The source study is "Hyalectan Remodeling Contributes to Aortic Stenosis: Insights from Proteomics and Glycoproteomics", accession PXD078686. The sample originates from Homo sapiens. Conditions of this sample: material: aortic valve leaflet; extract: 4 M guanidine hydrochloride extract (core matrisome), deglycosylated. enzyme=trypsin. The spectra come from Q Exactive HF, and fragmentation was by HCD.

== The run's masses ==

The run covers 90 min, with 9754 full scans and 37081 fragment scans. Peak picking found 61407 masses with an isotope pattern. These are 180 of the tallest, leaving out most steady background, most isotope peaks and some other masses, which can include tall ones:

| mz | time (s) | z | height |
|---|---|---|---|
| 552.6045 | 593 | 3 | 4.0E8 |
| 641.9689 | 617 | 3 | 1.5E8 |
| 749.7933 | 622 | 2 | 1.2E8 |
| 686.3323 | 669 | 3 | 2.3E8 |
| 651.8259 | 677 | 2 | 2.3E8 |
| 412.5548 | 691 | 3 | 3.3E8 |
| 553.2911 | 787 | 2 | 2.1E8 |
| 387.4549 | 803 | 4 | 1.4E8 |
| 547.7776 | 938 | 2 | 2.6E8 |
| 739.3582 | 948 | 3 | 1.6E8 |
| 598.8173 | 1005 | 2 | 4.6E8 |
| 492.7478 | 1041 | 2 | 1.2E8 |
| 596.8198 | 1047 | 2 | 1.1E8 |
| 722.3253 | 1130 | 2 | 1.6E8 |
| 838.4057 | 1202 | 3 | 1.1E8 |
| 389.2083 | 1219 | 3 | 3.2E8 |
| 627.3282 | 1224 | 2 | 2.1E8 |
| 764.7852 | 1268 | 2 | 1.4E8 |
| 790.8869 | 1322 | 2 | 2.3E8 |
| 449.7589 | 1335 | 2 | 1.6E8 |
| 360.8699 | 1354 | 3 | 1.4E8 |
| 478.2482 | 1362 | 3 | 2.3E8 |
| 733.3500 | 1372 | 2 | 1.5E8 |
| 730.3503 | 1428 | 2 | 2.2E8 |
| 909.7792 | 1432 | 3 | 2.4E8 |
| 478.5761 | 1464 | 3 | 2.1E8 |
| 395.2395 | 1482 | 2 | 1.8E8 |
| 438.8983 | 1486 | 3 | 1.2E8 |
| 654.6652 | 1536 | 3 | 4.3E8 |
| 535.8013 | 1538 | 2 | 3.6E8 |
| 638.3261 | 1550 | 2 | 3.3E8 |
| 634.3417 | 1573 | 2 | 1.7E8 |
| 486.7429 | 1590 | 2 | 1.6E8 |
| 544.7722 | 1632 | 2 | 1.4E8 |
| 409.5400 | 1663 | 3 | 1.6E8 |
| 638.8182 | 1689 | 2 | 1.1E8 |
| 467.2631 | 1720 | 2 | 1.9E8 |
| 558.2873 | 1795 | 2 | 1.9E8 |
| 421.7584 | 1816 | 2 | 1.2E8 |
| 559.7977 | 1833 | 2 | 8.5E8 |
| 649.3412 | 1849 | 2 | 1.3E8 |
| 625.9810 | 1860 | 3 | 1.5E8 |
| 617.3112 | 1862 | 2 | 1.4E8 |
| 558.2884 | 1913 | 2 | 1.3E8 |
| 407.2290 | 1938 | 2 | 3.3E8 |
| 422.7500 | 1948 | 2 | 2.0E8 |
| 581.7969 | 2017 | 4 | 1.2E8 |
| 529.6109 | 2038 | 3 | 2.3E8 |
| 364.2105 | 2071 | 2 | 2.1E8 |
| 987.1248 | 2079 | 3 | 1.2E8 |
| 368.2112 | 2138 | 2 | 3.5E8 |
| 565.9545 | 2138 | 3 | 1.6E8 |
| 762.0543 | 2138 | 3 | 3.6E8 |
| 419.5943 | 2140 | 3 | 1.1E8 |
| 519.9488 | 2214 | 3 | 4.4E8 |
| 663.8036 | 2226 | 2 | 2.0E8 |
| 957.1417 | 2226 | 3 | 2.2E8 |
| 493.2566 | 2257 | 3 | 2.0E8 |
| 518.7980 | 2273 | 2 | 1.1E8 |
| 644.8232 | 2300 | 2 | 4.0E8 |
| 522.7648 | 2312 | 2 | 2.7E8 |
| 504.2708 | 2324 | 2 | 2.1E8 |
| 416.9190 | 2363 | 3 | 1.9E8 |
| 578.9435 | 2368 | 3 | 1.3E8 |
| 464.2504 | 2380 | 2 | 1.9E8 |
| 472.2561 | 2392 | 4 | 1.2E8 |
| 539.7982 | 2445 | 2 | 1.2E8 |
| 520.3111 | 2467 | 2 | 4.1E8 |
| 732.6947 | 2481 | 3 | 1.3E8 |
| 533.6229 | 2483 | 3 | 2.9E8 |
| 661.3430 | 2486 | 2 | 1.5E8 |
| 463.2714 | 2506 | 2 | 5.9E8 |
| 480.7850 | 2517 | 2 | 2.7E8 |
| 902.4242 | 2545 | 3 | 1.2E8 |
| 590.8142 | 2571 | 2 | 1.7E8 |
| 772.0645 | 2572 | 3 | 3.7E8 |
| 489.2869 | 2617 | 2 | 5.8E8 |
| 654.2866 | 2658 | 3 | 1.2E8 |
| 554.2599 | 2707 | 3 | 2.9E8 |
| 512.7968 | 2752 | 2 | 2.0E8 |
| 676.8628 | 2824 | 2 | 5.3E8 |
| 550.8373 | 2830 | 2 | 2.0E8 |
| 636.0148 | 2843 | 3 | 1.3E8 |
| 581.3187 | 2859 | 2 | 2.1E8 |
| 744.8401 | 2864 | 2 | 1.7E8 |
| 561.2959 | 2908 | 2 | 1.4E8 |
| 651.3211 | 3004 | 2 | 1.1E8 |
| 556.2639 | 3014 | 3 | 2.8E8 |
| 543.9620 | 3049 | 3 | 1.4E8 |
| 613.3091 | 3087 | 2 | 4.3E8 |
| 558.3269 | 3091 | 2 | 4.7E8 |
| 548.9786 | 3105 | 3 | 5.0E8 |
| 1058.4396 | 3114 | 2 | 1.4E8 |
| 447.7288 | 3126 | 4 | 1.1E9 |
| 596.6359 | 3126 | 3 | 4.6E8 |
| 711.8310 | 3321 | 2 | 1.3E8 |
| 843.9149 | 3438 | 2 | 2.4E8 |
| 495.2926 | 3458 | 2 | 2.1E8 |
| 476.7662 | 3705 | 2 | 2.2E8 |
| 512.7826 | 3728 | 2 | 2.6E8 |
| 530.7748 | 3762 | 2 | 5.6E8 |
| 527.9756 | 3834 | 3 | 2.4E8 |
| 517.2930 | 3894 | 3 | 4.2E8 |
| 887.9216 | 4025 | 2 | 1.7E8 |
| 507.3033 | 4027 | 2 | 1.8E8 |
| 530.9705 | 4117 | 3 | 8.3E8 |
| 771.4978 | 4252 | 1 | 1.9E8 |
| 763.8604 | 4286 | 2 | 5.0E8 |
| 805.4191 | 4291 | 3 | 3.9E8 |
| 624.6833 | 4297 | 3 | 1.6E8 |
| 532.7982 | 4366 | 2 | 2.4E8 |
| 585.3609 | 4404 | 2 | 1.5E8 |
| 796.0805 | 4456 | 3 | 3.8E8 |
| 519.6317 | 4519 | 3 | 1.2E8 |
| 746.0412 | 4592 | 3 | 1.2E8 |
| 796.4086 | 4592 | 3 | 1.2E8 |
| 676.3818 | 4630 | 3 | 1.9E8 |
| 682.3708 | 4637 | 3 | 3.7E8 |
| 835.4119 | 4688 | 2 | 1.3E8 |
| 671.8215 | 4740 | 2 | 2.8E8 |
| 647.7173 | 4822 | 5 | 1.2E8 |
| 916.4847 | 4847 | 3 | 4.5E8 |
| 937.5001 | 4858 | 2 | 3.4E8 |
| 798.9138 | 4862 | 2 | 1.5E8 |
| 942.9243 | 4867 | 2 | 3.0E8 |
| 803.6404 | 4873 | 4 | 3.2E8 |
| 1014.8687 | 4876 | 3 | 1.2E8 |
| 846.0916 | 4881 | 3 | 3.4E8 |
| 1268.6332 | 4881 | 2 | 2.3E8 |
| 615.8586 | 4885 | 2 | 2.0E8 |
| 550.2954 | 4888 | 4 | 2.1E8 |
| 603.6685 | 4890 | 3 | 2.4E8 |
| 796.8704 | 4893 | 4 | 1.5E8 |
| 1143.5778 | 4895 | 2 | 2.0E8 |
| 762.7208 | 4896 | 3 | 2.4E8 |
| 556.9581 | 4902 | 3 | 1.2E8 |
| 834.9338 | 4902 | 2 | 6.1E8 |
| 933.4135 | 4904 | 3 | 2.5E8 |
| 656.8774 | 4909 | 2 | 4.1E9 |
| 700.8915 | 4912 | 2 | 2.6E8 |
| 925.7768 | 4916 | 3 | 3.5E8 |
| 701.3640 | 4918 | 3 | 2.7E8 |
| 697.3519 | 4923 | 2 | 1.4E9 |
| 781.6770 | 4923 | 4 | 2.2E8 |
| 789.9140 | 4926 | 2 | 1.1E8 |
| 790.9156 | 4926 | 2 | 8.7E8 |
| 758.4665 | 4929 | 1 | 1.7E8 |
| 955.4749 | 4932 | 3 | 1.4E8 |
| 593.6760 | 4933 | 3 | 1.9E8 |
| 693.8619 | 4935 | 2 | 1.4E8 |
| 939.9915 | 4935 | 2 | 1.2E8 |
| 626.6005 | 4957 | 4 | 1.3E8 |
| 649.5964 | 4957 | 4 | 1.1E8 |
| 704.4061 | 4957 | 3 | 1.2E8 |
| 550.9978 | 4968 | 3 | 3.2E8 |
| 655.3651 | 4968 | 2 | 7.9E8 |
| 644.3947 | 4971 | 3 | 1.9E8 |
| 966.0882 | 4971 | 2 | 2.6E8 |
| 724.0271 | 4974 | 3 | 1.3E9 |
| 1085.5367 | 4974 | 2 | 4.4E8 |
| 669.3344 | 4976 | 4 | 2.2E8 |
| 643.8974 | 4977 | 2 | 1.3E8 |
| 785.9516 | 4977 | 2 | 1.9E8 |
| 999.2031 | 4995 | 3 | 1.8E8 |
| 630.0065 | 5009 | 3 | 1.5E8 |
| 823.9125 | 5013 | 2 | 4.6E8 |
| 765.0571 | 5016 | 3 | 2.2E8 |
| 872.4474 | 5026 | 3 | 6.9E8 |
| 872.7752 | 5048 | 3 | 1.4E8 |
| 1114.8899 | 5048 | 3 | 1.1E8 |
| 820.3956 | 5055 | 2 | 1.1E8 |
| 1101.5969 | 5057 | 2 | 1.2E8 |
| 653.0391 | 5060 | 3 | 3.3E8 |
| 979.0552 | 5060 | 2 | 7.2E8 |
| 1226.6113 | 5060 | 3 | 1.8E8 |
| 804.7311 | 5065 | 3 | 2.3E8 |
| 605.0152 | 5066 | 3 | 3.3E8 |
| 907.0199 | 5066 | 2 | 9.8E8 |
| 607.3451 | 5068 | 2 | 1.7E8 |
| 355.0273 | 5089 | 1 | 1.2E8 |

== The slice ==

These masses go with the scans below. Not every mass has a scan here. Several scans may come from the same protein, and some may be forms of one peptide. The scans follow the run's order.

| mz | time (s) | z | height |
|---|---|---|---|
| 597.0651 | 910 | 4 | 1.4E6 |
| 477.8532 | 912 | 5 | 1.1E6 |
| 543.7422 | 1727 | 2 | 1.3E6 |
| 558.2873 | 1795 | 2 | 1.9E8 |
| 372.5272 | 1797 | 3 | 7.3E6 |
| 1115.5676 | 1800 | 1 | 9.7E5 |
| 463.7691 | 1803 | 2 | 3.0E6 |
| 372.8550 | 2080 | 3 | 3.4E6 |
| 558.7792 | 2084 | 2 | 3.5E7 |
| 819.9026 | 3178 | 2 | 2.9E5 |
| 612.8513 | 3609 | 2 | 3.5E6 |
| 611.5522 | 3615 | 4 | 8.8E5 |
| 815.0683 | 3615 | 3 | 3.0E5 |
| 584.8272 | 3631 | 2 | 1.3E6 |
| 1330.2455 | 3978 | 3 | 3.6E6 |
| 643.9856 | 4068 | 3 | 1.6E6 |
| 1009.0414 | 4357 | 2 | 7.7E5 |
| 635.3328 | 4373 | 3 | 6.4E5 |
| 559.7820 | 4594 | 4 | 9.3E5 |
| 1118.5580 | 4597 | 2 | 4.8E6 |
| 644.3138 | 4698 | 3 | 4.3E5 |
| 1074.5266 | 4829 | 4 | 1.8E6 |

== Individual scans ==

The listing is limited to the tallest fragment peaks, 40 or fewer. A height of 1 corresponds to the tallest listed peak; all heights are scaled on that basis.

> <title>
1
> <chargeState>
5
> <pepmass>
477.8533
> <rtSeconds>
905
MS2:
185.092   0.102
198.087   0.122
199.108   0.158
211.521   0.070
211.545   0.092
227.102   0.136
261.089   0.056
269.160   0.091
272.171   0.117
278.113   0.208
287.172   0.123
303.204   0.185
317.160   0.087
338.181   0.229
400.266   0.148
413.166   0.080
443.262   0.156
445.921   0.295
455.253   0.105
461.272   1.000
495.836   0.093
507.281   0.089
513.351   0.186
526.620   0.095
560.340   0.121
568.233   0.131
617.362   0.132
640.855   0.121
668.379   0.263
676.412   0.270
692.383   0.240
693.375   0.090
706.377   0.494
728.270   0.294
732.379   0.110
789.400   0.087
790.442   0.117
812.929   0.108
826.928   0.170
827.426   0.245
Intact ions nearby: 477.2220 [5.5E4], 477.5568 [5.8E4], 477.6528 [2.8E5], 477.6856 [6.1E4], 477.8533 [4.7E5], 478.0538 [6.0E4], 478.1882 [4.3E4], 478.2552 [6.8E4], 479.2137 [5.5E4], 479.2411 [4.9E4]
Assignments: 303.20 [y3], 461.27 [y5], 560.34 [y6], 617.36 [y7], 732.38 [y8], 789.40 [y9], 640.86 [b12++], 706.38 [b13++], 826.93 [b16++], 443.26 [y5-H2O], 185.09 [b2-H2O], 827.43 [b16++ 13C]
Ranking:
  TTTRPTRPKPSGMPSGN[Deamidated]GVGTGVK with an M+1 precursor (prob. 90%)
Protein: Isoform 4 of Target of Nesh-SH3 (ABI3BP, Q7Z7G0-4) (or a close relative)

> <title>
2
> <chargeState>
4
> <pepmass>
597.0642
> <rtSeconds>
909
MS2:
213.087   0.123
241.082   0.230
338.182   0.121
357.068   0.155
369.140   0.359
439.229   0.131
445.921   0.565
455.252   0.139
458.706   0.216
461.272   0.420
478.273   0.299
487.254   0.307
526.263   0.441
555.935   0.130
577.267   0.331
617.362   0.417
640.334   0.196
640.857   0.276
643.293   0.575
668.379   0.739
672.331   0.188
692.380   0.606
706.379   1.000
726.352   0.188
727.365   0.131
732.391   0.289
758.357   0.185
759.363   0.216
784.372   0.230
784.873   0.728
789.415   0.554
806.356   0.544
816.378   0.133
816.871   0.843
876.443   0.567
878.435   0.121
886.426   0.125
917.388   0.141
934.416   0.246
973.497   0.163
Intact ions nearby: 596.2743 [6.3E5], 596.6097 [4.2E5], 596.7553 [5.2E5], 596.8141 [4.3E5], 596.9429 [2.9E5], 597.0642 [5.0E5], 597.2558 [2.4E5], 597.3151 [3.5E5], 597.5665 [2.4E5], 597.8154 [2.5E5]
Assignments: 461.27 [y5], 617.36 [y7], 732.39 [y8], 789.42 [y9], 876.44 [y10], 973.50 [y11], 487.25 [y11++], 640.86 [b12++], 706.38 [b13++]
Ranking:
  TTTRPTRPKPSGMPSGN[Deamidated]GVGTGVK with an M+1 precursor (prob. 85%)
Protein: Isoform 4 of Target of Nesh-SH3 (ABI3BP, Q7Z7G0-4) (or a close relative)

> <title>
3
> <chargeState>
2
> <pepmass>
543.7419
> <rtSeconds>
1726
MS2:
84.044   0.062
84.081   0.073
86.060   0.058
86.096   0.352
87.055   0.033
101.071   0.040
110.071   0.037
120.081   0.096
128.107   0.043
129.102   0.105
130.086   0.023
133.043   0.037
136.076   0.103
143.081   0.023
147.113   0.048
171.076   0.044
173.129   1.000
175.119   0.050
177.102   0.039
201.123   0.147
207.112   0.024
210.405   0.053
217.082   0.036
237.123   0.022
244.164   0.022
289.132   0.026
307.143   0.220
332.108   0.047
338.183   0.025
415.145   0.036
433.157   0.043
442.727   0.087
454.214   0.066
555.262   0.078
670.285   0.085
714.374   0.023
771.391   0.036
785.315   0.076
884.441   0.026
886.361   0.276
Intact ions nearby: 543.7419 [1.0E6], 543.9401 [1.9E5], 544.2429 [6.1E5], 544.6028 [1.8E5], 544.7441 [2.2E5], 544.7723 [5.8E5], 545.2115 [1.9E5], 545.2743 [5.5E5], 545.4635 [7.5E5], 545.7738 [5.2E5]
Assignments: 147.11 [y1], 307.14 [y2], 454.21 [y3], 555.26 [y4], 670.29 [y5], 785.32 [y6], 886.36 [y7], 201.12 [b2], 129.10 [y1-H2O], 130.09 [y1-NH3], 289.13 [y2-H2O], 173.13 [a2], 217.08 [internal-TD], 332.11 [internal-TDD], 433.16 [internal-TDDT], 84.08 [imm K-NH3], 86.10 [imm L/I], 120.08 [imm F], 133.04 [imm C(cam)]
Ranking:
  SITDDTFC[Carbamidomethyl]K (prob. 99%)
Protein: Mimecan (OGN, P20774)

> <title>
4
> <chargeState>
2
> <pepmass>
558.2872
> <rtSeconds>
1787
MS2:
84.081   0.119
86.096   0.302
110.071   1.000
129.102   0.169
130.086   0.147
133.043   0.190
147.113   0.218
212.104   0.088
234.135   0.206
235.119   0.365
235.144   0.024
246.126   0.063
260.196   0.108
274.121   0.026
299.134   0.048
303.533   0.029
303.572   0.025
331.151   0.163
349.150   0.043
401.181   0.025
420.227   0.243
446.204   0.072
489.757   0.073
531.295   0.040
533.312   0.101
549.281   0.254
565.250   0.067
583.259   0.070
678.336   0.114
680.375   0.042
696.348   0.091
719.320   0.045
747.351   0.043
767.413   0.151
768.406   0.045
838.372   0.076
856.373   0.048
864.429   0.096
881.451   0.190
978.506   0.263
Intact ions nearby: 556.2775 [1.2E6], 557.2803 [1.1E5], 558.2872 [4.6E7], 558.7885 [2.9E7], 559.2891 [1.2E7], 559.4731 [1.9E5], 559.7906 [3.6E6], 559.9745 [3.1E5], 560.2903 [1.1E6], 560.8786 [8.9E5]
Assignments: 147.11 [y1], 260.20 [y2], 420.23 [y3], 533.31 [y4], 680.38 [y5], 767.41 [y6], 881.45 [y7], 978.51 [y8], 489.76 [y8++], 235.12 [b2], 583.26 [b5], 696.35 [b6], 856.37 [b7], 129.10 [y1-H2O], 130.09 [y1-NH3], 864.43 [y7-NH3], 331.15 [b3-H2O], 565.25 [b5-H2O], 678.34 [b6-H2O], 838.37 [b7-H2O], 549.28 [parent-H2O++], 212.10 [internal-PN], 246.13 [internal-IC[Carbamidomethyl]-CO], 274.12 [internal-IC[Carbamidomethyl]], 299.13 [internal-PNS], 349.15 [internal-NSF], 446.20 [internal-PNSF], 719.32 [internal-PNSFIC[Carbamidomethyl]], 84.08 [imm K-NH3], 86.10 [imm L/I], 110.07 [imm H], 133.04 [imm C(cam)]
Ranking:
  HPNSFIC[Carbamidomethyl]LK (prob. 99%)
Protein: Mimecan (OGN, P20774)

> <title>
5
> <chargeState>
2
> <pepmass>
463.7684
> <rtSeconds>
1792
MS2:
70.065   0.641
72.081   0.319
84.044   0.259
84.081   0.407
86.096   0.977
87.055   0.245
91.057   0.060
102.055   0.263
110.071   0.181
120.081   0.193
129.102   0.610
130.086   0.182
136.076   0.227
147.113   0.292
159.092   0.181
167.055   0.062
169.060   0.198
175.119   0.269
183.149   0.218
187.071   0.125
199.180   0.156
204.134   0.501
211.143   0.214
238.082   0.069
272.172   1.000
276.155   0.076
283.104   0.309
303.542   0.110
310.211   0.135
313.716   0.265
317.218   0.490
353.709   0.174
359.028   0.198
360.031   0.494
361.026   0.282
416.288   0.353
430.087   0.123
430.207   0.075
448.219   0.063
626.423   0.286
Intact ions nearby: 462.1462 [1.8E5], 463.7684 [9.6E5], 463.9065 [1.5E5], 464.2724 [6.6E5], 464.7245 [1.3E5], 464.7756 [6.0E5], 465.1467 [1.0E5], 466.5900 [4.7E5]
Assignments: 147.11 [y1], 204.13 [y2], 317.22 [y3], 416.29 [y4], 626.42 [y6], 313.72 [y6++], 187.07 [b2], 129.10 [y1-H2O], 130.09 [y1-NH3], 169.06 [b2-H2O], 283.10 [b3-H2O], 102.06 [a1], 183.15 [internal-PI-CO], 211.14 [internal-PI], 310.21 [internal-PIV], 70.07 [imm P], 72.08 [imm V], 84.04 [imm E-H2O], 84.08 [imm K-NH3], 86.10 [imm L/I], 87.06 [imm N]
Ranking:
  EGNPIVLGK (prob. 99%)
Protein: Mimecan (OGN, P20774)

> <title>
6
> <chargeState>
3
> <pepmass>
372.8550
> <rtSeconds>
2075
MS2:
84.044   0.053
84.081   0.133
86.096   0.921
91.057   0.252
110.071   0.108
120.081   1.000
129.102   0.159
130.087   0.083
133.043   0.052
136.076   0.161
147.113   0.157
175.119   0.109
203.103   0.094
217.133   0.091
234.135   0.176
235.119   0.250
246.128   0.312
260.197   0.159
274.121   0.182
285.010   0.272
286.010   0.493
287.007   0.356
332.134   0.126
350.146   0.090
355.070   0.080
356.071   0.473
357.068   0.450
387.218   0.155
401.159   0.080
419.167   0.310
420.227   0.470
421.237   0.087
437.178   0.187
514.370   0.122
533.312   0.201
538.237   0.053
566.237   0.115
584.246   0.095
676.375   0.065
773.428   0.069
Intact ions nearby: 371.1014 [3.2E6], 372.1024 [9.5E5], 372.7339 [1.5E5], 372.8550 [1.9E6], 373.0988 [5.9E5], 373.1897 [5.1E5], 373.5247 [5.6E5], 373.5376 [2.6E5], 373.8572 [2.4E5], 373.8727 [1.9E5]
Compared with scan 4, this peptide measures about 0.98 Da heavier. Recurring here: that scan's b2, y1, y2, y3 and y4. Shifted by that mass: scan 4's b5 to 584.25.
Assignments: 147.11 [y1], 260.20 [y2], 420.23 [y3], 533.31 [y4], 235.12 [b2], 350.15 [b3], 437.18 [b4], 584.25 [b5], 129.10 [y1-H2O], 130.09 [y1-NH3], 332.13 [b3-H2O], 419.17 [b4-H2O], 566.24 [b5-H2O], 246.13 [internal-IC[Carbamidomethyl]-CO], 274.12 [internal-IC[Carbamidomethyl]], 84.08 [imm K-NH3], 86.10 [imm L/I], 110.07 [imm H], 120.08 [imm F], 133.04 [imm C(cam)]
Ranking:
  HPN[Deamidated]SFIC[Carbamidomethyl]LK (prob. 99%)
Protein: Mimecan (OGN, P20774)

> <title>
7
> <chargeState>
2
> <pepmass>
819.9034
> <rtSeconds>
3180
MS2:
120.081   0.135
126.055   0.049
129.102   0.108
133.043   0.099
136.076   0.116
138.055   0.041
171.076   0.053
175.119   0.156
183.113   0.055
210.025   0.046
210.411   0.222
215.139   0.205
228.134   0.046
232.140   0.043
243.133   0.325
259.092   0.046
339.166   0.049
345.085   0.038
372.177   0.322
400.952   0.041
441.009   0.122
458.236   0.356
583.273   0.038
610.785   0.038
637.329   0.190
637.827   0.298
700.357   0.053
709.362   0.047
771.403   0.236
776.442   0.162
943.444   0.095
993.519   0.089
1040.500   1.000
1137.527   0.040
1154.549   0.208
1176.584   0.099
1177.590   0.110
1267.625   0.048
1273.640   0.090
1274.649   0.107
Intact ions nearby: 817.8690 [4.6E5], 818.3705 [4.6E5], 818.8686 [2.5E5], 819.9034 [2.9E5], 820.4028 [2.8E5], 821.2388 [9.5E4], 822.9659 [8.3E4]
Assignments: 175.12 [y1], 232.14 [y2], 458.24 [y4], 700.36 [y6], 771.40 [y7], 943.44 [y9], 1040.50 [y10], 1154.55 [y11], 1267.63 [y12], 243.13 [b2], 372.18 [b3], 1137.53 [y11-NH3], 215.14 [a2], 228.13 [internal-LN], 259.09 [internal-EE], 583.27 [internal-PGDALE]
Ranking:
  IEELNPGDALEPEGR (prob. 99%)
Protein: Cartilage acidic protein 1 (CRTAC1, Q9NQ79)

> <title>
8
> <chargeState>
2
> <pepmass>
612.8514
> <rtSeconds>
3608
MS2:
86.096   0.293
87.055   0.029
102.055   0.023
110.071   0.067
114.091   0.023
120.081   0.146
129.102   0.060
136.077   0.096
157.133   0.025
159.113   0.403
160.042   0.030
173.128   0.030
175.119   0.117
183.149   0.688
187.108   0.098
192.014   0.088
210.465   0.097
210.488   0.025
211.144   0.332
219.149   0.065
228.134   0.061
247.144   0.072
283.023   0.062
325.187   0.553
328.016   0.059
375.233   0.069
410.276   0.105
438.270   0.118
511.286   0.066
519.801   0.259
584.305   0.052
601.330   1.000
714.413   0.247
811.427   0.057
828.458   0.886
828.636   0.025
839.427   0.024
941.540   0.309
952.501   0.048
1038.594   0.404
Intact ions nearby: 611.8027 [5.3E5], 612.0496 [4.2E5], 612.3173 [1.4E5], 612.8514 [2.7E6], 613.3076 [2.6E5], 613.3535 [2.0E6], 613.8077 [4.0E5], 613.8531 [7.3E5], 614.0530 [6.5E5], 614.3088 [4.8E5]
Assignments: 175.12 [y1], 375.23 [y3], 601.33 [y5], 714.41 [y6], 828.46 [y7], 941.54 [y8], 1038.59 [y9], 519.80 [y9++], 187.11 [b2], 511.29 [b5], 584.31 [y5-NH3], 811.43 [y7-NH3], 159.11 [a2], 183.15 [internal-PL-CO], 211.14 [internal-PL], 228.13 [internal-LN], 325.19 [internal-PLN], 438.27 [internal-PLNL], 86.10 [imm L/I], 87.06 [imm N], 102.06 [imm E]
Ranking:
  SVPLNLPESLR (prob. 99%)
Protein: Mimecan (OGN, P20774)

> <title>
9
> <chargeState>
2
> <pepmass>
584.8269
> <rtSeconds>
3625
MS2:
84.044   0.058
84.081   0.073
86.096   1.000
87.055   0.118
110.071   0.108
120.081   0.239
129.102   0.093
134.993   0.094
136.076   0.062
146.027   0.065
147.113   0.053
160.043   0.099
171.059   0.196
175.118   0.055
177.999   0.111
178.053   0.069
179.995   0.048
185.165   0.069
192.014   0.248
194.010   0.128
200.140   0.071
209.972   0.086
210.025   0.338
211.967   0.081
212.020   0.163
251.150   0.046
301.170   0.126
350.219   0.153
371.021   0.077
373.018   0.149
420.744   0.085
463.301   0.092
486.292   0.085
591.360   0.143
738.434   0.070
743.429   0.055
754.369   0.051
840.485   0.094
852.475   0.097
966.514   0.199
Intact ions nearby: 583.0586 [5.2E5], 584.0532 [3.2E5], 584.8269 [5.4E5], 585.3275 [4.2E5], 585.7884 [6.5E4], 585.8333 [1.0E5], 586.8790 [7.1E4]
Assignments: 350.22 [b3], 463.30 [b4], 591.36 [b5], 738.43 [b6], 852.48 [b7], 966.51 [b8], 185.17 [a2], 251.15 [internal-IH], 84.04 [imm Q-NH3], 86.10 [imm L/I], 87.06 [imm N], 110.07 [imm H], 120.08 [imm F]
Ranking:
  VIHLQFNNIA (prob. 99%)
Protein: Mimecan (OGN, P20774)

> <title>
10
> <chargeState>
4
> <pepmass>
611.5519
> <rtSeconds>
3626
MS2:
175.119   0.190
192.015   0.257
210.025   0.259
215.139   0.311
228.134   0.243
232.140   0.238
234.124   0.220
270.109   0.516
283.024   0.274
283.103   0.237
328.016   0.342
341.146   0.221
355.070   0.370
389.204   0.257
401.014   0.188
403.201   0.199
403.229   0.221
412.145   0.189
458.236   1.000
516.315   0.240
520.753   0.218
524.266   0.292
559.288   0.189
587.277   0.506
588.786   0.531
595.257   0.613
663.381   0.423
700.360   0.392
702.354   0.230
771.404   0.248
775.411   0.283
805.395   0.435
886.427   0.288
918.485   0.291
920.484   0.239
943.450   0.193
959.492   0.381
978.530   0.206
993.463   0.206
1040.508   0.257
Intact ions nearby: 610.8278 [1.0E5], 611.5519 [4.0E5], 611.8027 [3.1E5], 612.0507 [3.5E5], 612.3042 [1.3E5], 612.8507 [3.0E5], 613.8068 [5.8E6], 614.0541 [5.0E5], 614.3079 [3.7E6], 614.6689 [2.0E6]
Against scan 7, the neutral mass is about 804.39 Da heavier. Recurring here: that scan's y1, y2, y4, y6, y7, y9 and y10.
Assignments: 175.12 [y1], 232.14 [y2], 458.24 [y4], 587.28 [y5], 700.36 [y6], 771.40 [y7], 886.43 [y8], 943.45 [y9], 1040.51 [y10], 520.75 [y10++], 595.26 [b5], 805.40 [b7], 403.20 [b7++], 918.49 [b8], 524.27 [b9++], 588.79 [b10++], 702.35 [b12++], 228.13 [internal-LN], 270.11 [internal-GDP], 341.15 [internal-PGDA]
Ranking:
  REHGDPLIEELNPGDALEPEGR (prob. 99%)
Protein: Cartilage acidic protein 1 (CRTAC1, Q9NQ79)

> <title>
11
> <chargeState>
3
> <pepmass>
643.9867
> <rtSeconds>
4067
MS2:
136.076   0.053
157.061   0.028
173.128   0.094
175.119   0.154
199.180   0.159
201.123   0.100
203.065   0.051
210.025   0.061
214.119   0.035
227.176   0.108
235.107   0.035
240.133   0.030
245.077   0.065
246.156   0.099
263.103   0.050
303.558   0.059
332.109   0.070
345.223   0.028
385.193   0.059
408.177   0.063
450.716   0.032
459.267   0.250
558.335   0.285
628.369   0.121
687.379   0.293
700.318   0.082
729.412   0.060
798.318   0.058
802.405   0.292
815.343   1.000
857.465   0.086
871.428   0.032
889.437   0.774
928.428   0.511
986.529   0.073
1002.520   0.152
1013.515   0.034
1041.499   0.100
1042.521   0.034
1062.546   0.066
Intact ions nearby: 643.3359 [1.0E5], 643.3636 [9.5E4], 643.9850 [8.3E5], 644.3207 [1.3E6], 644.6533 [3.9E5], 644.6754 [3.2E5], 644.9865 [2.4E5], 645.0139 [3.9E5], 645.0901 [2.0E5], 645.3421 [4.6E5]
Assignments: 175.12 [y1], 246.16 [y2], 345.22 [y3], 459.27 [y4], 558.34 [y5], 687.38 [y6], 802.41 [y7], 889.44 [y8], 1002.52 [y9], 385.19 [b3], 700.32 [b5], 815.34 [b6], 408.18 [b6++], 928.43 [b7], 1041.50 [b8], 871.43 [y8-H2O], 798.32 [b6-NH3], 1013.52 [a8], 173.13 [internal-LS-CO], 199.18 [internal-IL-CO], 201.12 [internal-LS], 203.07 [internal-SD], 214.12 [internal-VN], 227.18 [internal-IL], 245.08 [internal-ED], 332.11 [internal-SDE]
Ranking:
  NNRWEDILSDEVNVAR (prob. 99%)
Protein: Cartilage acidic protein 1 (CRTAC1, Q9NQ79)

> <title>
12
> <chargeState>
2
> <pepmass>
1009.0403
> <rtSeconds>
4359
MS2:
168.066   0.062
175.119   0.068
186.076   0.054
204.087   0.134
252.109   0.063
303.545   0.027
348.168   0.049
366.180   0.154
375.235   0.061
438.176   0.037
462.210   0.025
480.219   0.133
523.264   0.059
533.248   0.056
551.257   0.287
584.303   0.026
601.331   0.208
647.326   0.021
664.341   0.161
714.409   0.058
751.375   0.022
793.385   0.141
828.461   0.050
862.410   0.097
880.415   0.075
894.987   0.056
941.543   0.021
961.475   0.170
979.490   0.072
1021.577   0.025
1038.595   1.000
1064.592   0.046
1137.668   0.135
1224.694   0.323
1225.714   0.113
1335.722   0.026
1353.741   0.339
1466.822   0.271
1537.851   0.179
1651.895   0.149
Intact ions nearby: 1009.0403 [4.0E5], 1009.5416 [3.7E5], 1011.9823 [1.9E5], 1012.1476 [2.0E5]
Relative to scan 8, the neutral mass is about 792.38 Da heavier. Recurring here: scan 8's y1, y3, y5, y6, y7, y8 and y9. Moved by the same mass: that scan's b2 to 979.49 (b9 here).
Assignments: 175.12 [y1], 375.24 [y3], 601.33 [y5], 714.41 [y6], 828.46 [y7], 941.54 [y8], 1038.60 [y9], 1137.67 [y10], 1224.69 [y11], 1353.74 [y12], 1466.82 [y13], 1537.85 [y14], 1651.90 [y15], 894.99 [y16++], 366.18 [b3], 480.22 [b4], 551.26 [b5], 664.34 [b6], 793.39 [b7], 880.42 [b8], 979.49 [b9], 584.30 [y5-NH3], 1021.58 [y9-NH3], 1335.72 [y12-H2O], 348.17 [b3-H2O], 462.21 [b4-H2O], 533.25 [b5-H2O], 862.41 [b8-H2O], 961.48 [b9-H2O], 523.26 [a5], 252.11 [internal-HN], 438.18 [internal-DHNA]
Ranking:
  LDHNALESVPLNLPESLR (prob. 99%)
Protein: Mimecan (OGN, P20774)

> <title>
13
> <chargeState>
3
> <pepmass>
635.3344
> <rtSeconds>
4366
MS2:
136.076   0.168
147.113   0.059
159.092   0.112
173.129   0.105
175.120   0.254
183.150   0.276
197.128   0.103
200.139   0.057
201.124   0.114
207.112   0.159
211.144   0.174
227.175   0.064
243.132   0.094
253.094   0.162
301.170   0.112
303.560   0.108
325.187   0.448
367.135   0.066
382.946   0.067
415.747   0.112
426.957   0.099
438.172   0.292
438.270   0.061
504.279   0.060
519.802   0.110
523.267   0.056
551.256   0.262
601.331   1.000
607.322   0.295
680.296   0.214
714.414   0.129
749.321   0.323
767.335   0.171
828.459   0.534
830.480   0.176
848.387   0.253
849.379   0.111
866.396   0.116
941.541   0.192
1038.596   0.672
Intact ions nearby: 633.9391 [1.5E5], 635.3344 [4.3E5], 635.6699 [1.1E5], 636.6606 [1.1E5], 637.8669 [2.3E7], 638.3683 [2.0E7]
Against scan 12, this peptide measures about 113.08 Da lighter. The peaks in common include that scan's y1, y5, y6, y7, y8 and y9. Shifted by that mass: scan 12's b3 to 253.09 (b2 here), b4 to 367.14 (b3 here), b5 to 438.17 (b4 here), b6 to 551.26 (b5 here), b7 to 680.30 (b6 here).
Assignments: 175.12 [y1], 504.28 [y4], 601.33 [y5], 301.17 [y5++], 714.41 [y6], 828.46 [y7], 941.54 [y8], 1038.60 [y9], 519.80 [y9++], 253.09 [b2], 367.14 [b3], 438.17 [b4], 551.26 [b5], 680.30 [b6], 767.34 [b7], 866.40 [b8], 749.32 [b7-H2O], 848.39 [b8-H2O], 849.38 [b8-NH3], 523.27 [a5], 173.13 [internal-SL-CO], 183.15 [internal-PL-CO], 197.13 [internal-VP], 201.12 [internal-SL], 211.14 [internal-PL], 243.13 [internal-LE], 325.19 [internal-PLN], 438.27 [internal-PLNL]
Ranking:
  DHNALESVPLNLPESLR (prob. 99%)
Protein: Mimecan (OGN, P20774)

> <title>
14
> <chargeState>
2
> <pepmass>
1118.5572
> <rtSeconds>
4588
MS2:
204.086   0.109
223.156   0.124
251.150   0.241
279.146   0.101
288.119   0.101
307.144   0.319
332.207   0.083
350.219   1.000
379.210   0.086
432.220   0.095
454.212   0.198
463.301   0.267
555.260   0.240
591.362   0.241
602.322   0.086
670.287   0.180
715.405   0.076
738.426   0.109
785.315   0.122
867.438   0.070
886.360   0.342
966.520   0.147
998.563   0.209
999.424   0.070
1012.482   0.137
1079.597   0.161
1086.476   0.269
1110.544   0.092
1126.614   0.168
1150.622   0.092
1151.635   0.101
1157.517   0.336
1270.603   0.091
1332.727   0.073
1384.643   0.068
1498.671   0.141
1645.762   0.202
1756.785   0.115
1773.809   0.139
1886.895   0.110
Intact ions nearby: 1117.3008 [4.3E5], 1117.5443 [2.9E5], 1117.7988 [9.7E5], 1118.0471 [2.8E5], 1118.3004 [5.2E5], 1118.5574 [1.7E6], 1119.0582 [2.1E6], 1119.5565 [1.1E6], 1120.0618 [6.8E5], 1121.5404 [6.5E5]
Relative to scan 9, the neutral mass is about 1067.46 Da heavier. Shared peaks include scan 9's b3, b4, b5, b6 and b8.
Assignments: 307.14 [y2], 454.21 [y3], 555.26 [y4], 670.29 [y5], 785.32 [y6], 886.36 [y7], 1086.48 [y9], 1157.52 [y10], 1270.60 [y11], 1384.64 [y12], 1498.67 [y13], 1645.76 [y14], 1773.81 [y15], 1886.90 [y16], 1012.48 [y17++], 350.22 [b3], 463.30 [b4], 591.36 [b5], 738.43 [b6], 966.52 [b8], 1079.60 [b9], 1756.79 [y15-NH3], 332.21 [b3-H2O], 223.16 [internal-IH-CO], 251.15 [internal-IH], 379.21 [internal-HLQ]
Ranking:
  VIHLQFNNIASITDDTFC[Carbamidomethyl]K (prob. 99%)
Protein: Mimecan (OGN, P20774)

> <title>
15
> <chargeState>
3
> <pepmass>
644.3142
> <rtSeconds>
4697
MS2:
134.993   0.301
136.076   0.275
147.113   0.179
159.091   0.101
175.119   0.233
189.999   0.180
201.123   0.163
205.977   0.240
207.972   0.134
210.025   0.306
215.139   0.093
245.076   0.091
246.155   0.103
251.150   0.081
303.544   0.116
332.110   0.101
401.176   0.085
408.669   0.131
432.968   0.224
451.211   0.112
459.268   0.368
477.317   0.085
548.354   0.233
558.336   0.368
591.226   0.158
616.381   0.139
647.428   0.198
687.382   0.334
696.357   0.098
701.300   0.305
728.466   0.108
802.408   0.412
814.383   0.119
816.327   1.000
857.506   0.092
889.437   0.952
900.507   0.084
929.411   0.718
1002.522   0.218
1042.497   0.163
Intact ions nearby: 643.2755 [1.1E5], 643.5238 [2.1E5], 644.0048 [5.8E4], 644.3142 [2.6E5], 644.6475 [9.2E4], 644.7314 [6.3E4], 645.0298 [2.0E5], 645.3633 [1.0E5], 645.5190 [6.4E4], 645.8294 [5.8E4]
Against scan 11, the neutral mass is about 0.98 Da heavier. Recurring here: scan 11's y1, y2, y4, y5, y6, y7, y8 and y9. Shifted by that mass, divided by the ion's charge: that scan's b5 to 701.30, b6 to 816.33, b6++ to 408.67, b7 to 929.41, b8 to 1042.50.
Assignments: 175.12 [y1], 246.16 [y2], 459.27 [y4], 558.34 [y5], 687.38 [y6], 802.41 [y7], 889.44 [y8], 1002.52 [y9], 701.30 [b5], 816.33 [b6], 408.67 [b6++], 929.41 [b7], 1042.50 [b8], 201.12 [internal-LS], 245.08 [internal-ED], 332.11 [internal-SDE], 159.09 [imm W]
Ranking:
  N[Deamidated]NRWEDILSDEVNVAR (prob. 50%)
  NN[Deamidated]RWEDILSDEVNVAR (prob. 45%)
The peaks do not settle the modification site.
Protein: Cartilage acidic protein 1 (CRTAC1, Q9NQ79)

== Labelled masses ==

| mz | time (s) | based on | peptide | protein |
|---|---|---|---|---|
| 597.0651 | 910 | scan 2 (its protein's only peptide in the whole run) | TTTRPTRPKPSGMPSGN[Deamidated]GVGTGVK with an M+1 precursor | ABI3BP (or a close relative) (rests on one peptide) |
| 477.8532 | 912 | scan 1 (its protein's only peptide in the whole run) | TTTRPTRPKPSGMPSGN[Deamidated]GVGTGVK with an M+1 precursor | ABI3BP (or a close relative) (rests on one peptide) |
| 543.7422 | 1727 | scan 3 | SITDDTFC[Carbamidomethyl]K | OGN |
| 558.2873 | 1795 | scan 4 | HPNSFIC[Carbamidomethyl]LK | OGN |
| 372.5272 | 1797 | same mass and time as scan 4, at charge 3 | HPNSFIC[Carbamidomethyl]LK | OGN |
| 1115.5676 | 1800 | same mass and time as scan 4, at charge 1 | HPNSFIC[Carbamidomethyl]LK | OGN |
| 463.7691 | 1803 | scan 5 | EGNPIVLGK | OGN |
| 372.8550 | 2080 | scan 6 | HPN[Deamidated]SFIC[Carbamidomethyl]LK | OGN |
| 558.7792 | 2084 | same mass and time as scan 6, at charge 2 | HPN[Deamidated]SFIC[Carbamidomethyl]LK | OGN |
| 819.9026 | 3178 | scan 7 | IEELNPGDALEPEGR | CRTAC1 |
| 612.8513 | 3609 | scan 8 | SVPLNLPESLR | OGN |
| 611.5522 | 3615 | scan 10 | REHGDPLIEELNPGDALEPEGR | CRTAC1 |
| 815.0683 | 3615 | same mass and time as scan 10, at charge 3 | REHGDPLIEELNPGDALEPEGR | CRTAC1 |
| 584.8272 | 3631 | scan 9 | VIHLQFNNIA | OGN |
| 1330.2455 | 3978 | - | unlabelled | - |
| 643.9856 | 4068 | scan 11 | NNRWEDILSDEVNVAR | CRTAC1 |
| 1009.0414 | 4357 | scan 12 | LDHNALESVPLNLPESLR | OGN |
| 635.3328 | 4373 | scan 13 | DHNALESVPLNLPESLR | OGN |
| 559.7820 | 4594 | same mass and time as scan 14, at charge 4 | VIHLQFNNIASITDDTFC[Carbamidomethyl]K | OGN |
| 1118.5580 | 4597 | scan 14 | VIHLQFNNIASITDDTFC[Carbamidomethyl]K | OGN |
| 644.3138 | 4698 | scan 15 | N[Deamidated]NRWEDILSDEVNVAR (site uncertain) | CRTAC1 |
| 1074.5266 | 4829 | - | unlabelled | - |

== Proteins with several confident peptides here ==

- Scans 3, 4, 5, 6, 8, 9, 12, 13 and 14: 8 peptides of Mimecan (OGN, P20774). These scans cover residues 220-256 and 273-290 of its 298 residues.
- Scans 7, 10, 11 and 15: 3 peptides of Cartilage acidic protein 1 (CRTAC1, Q9NQ79). These scans cover residues 154-169 and 382-403 of its 661 residues.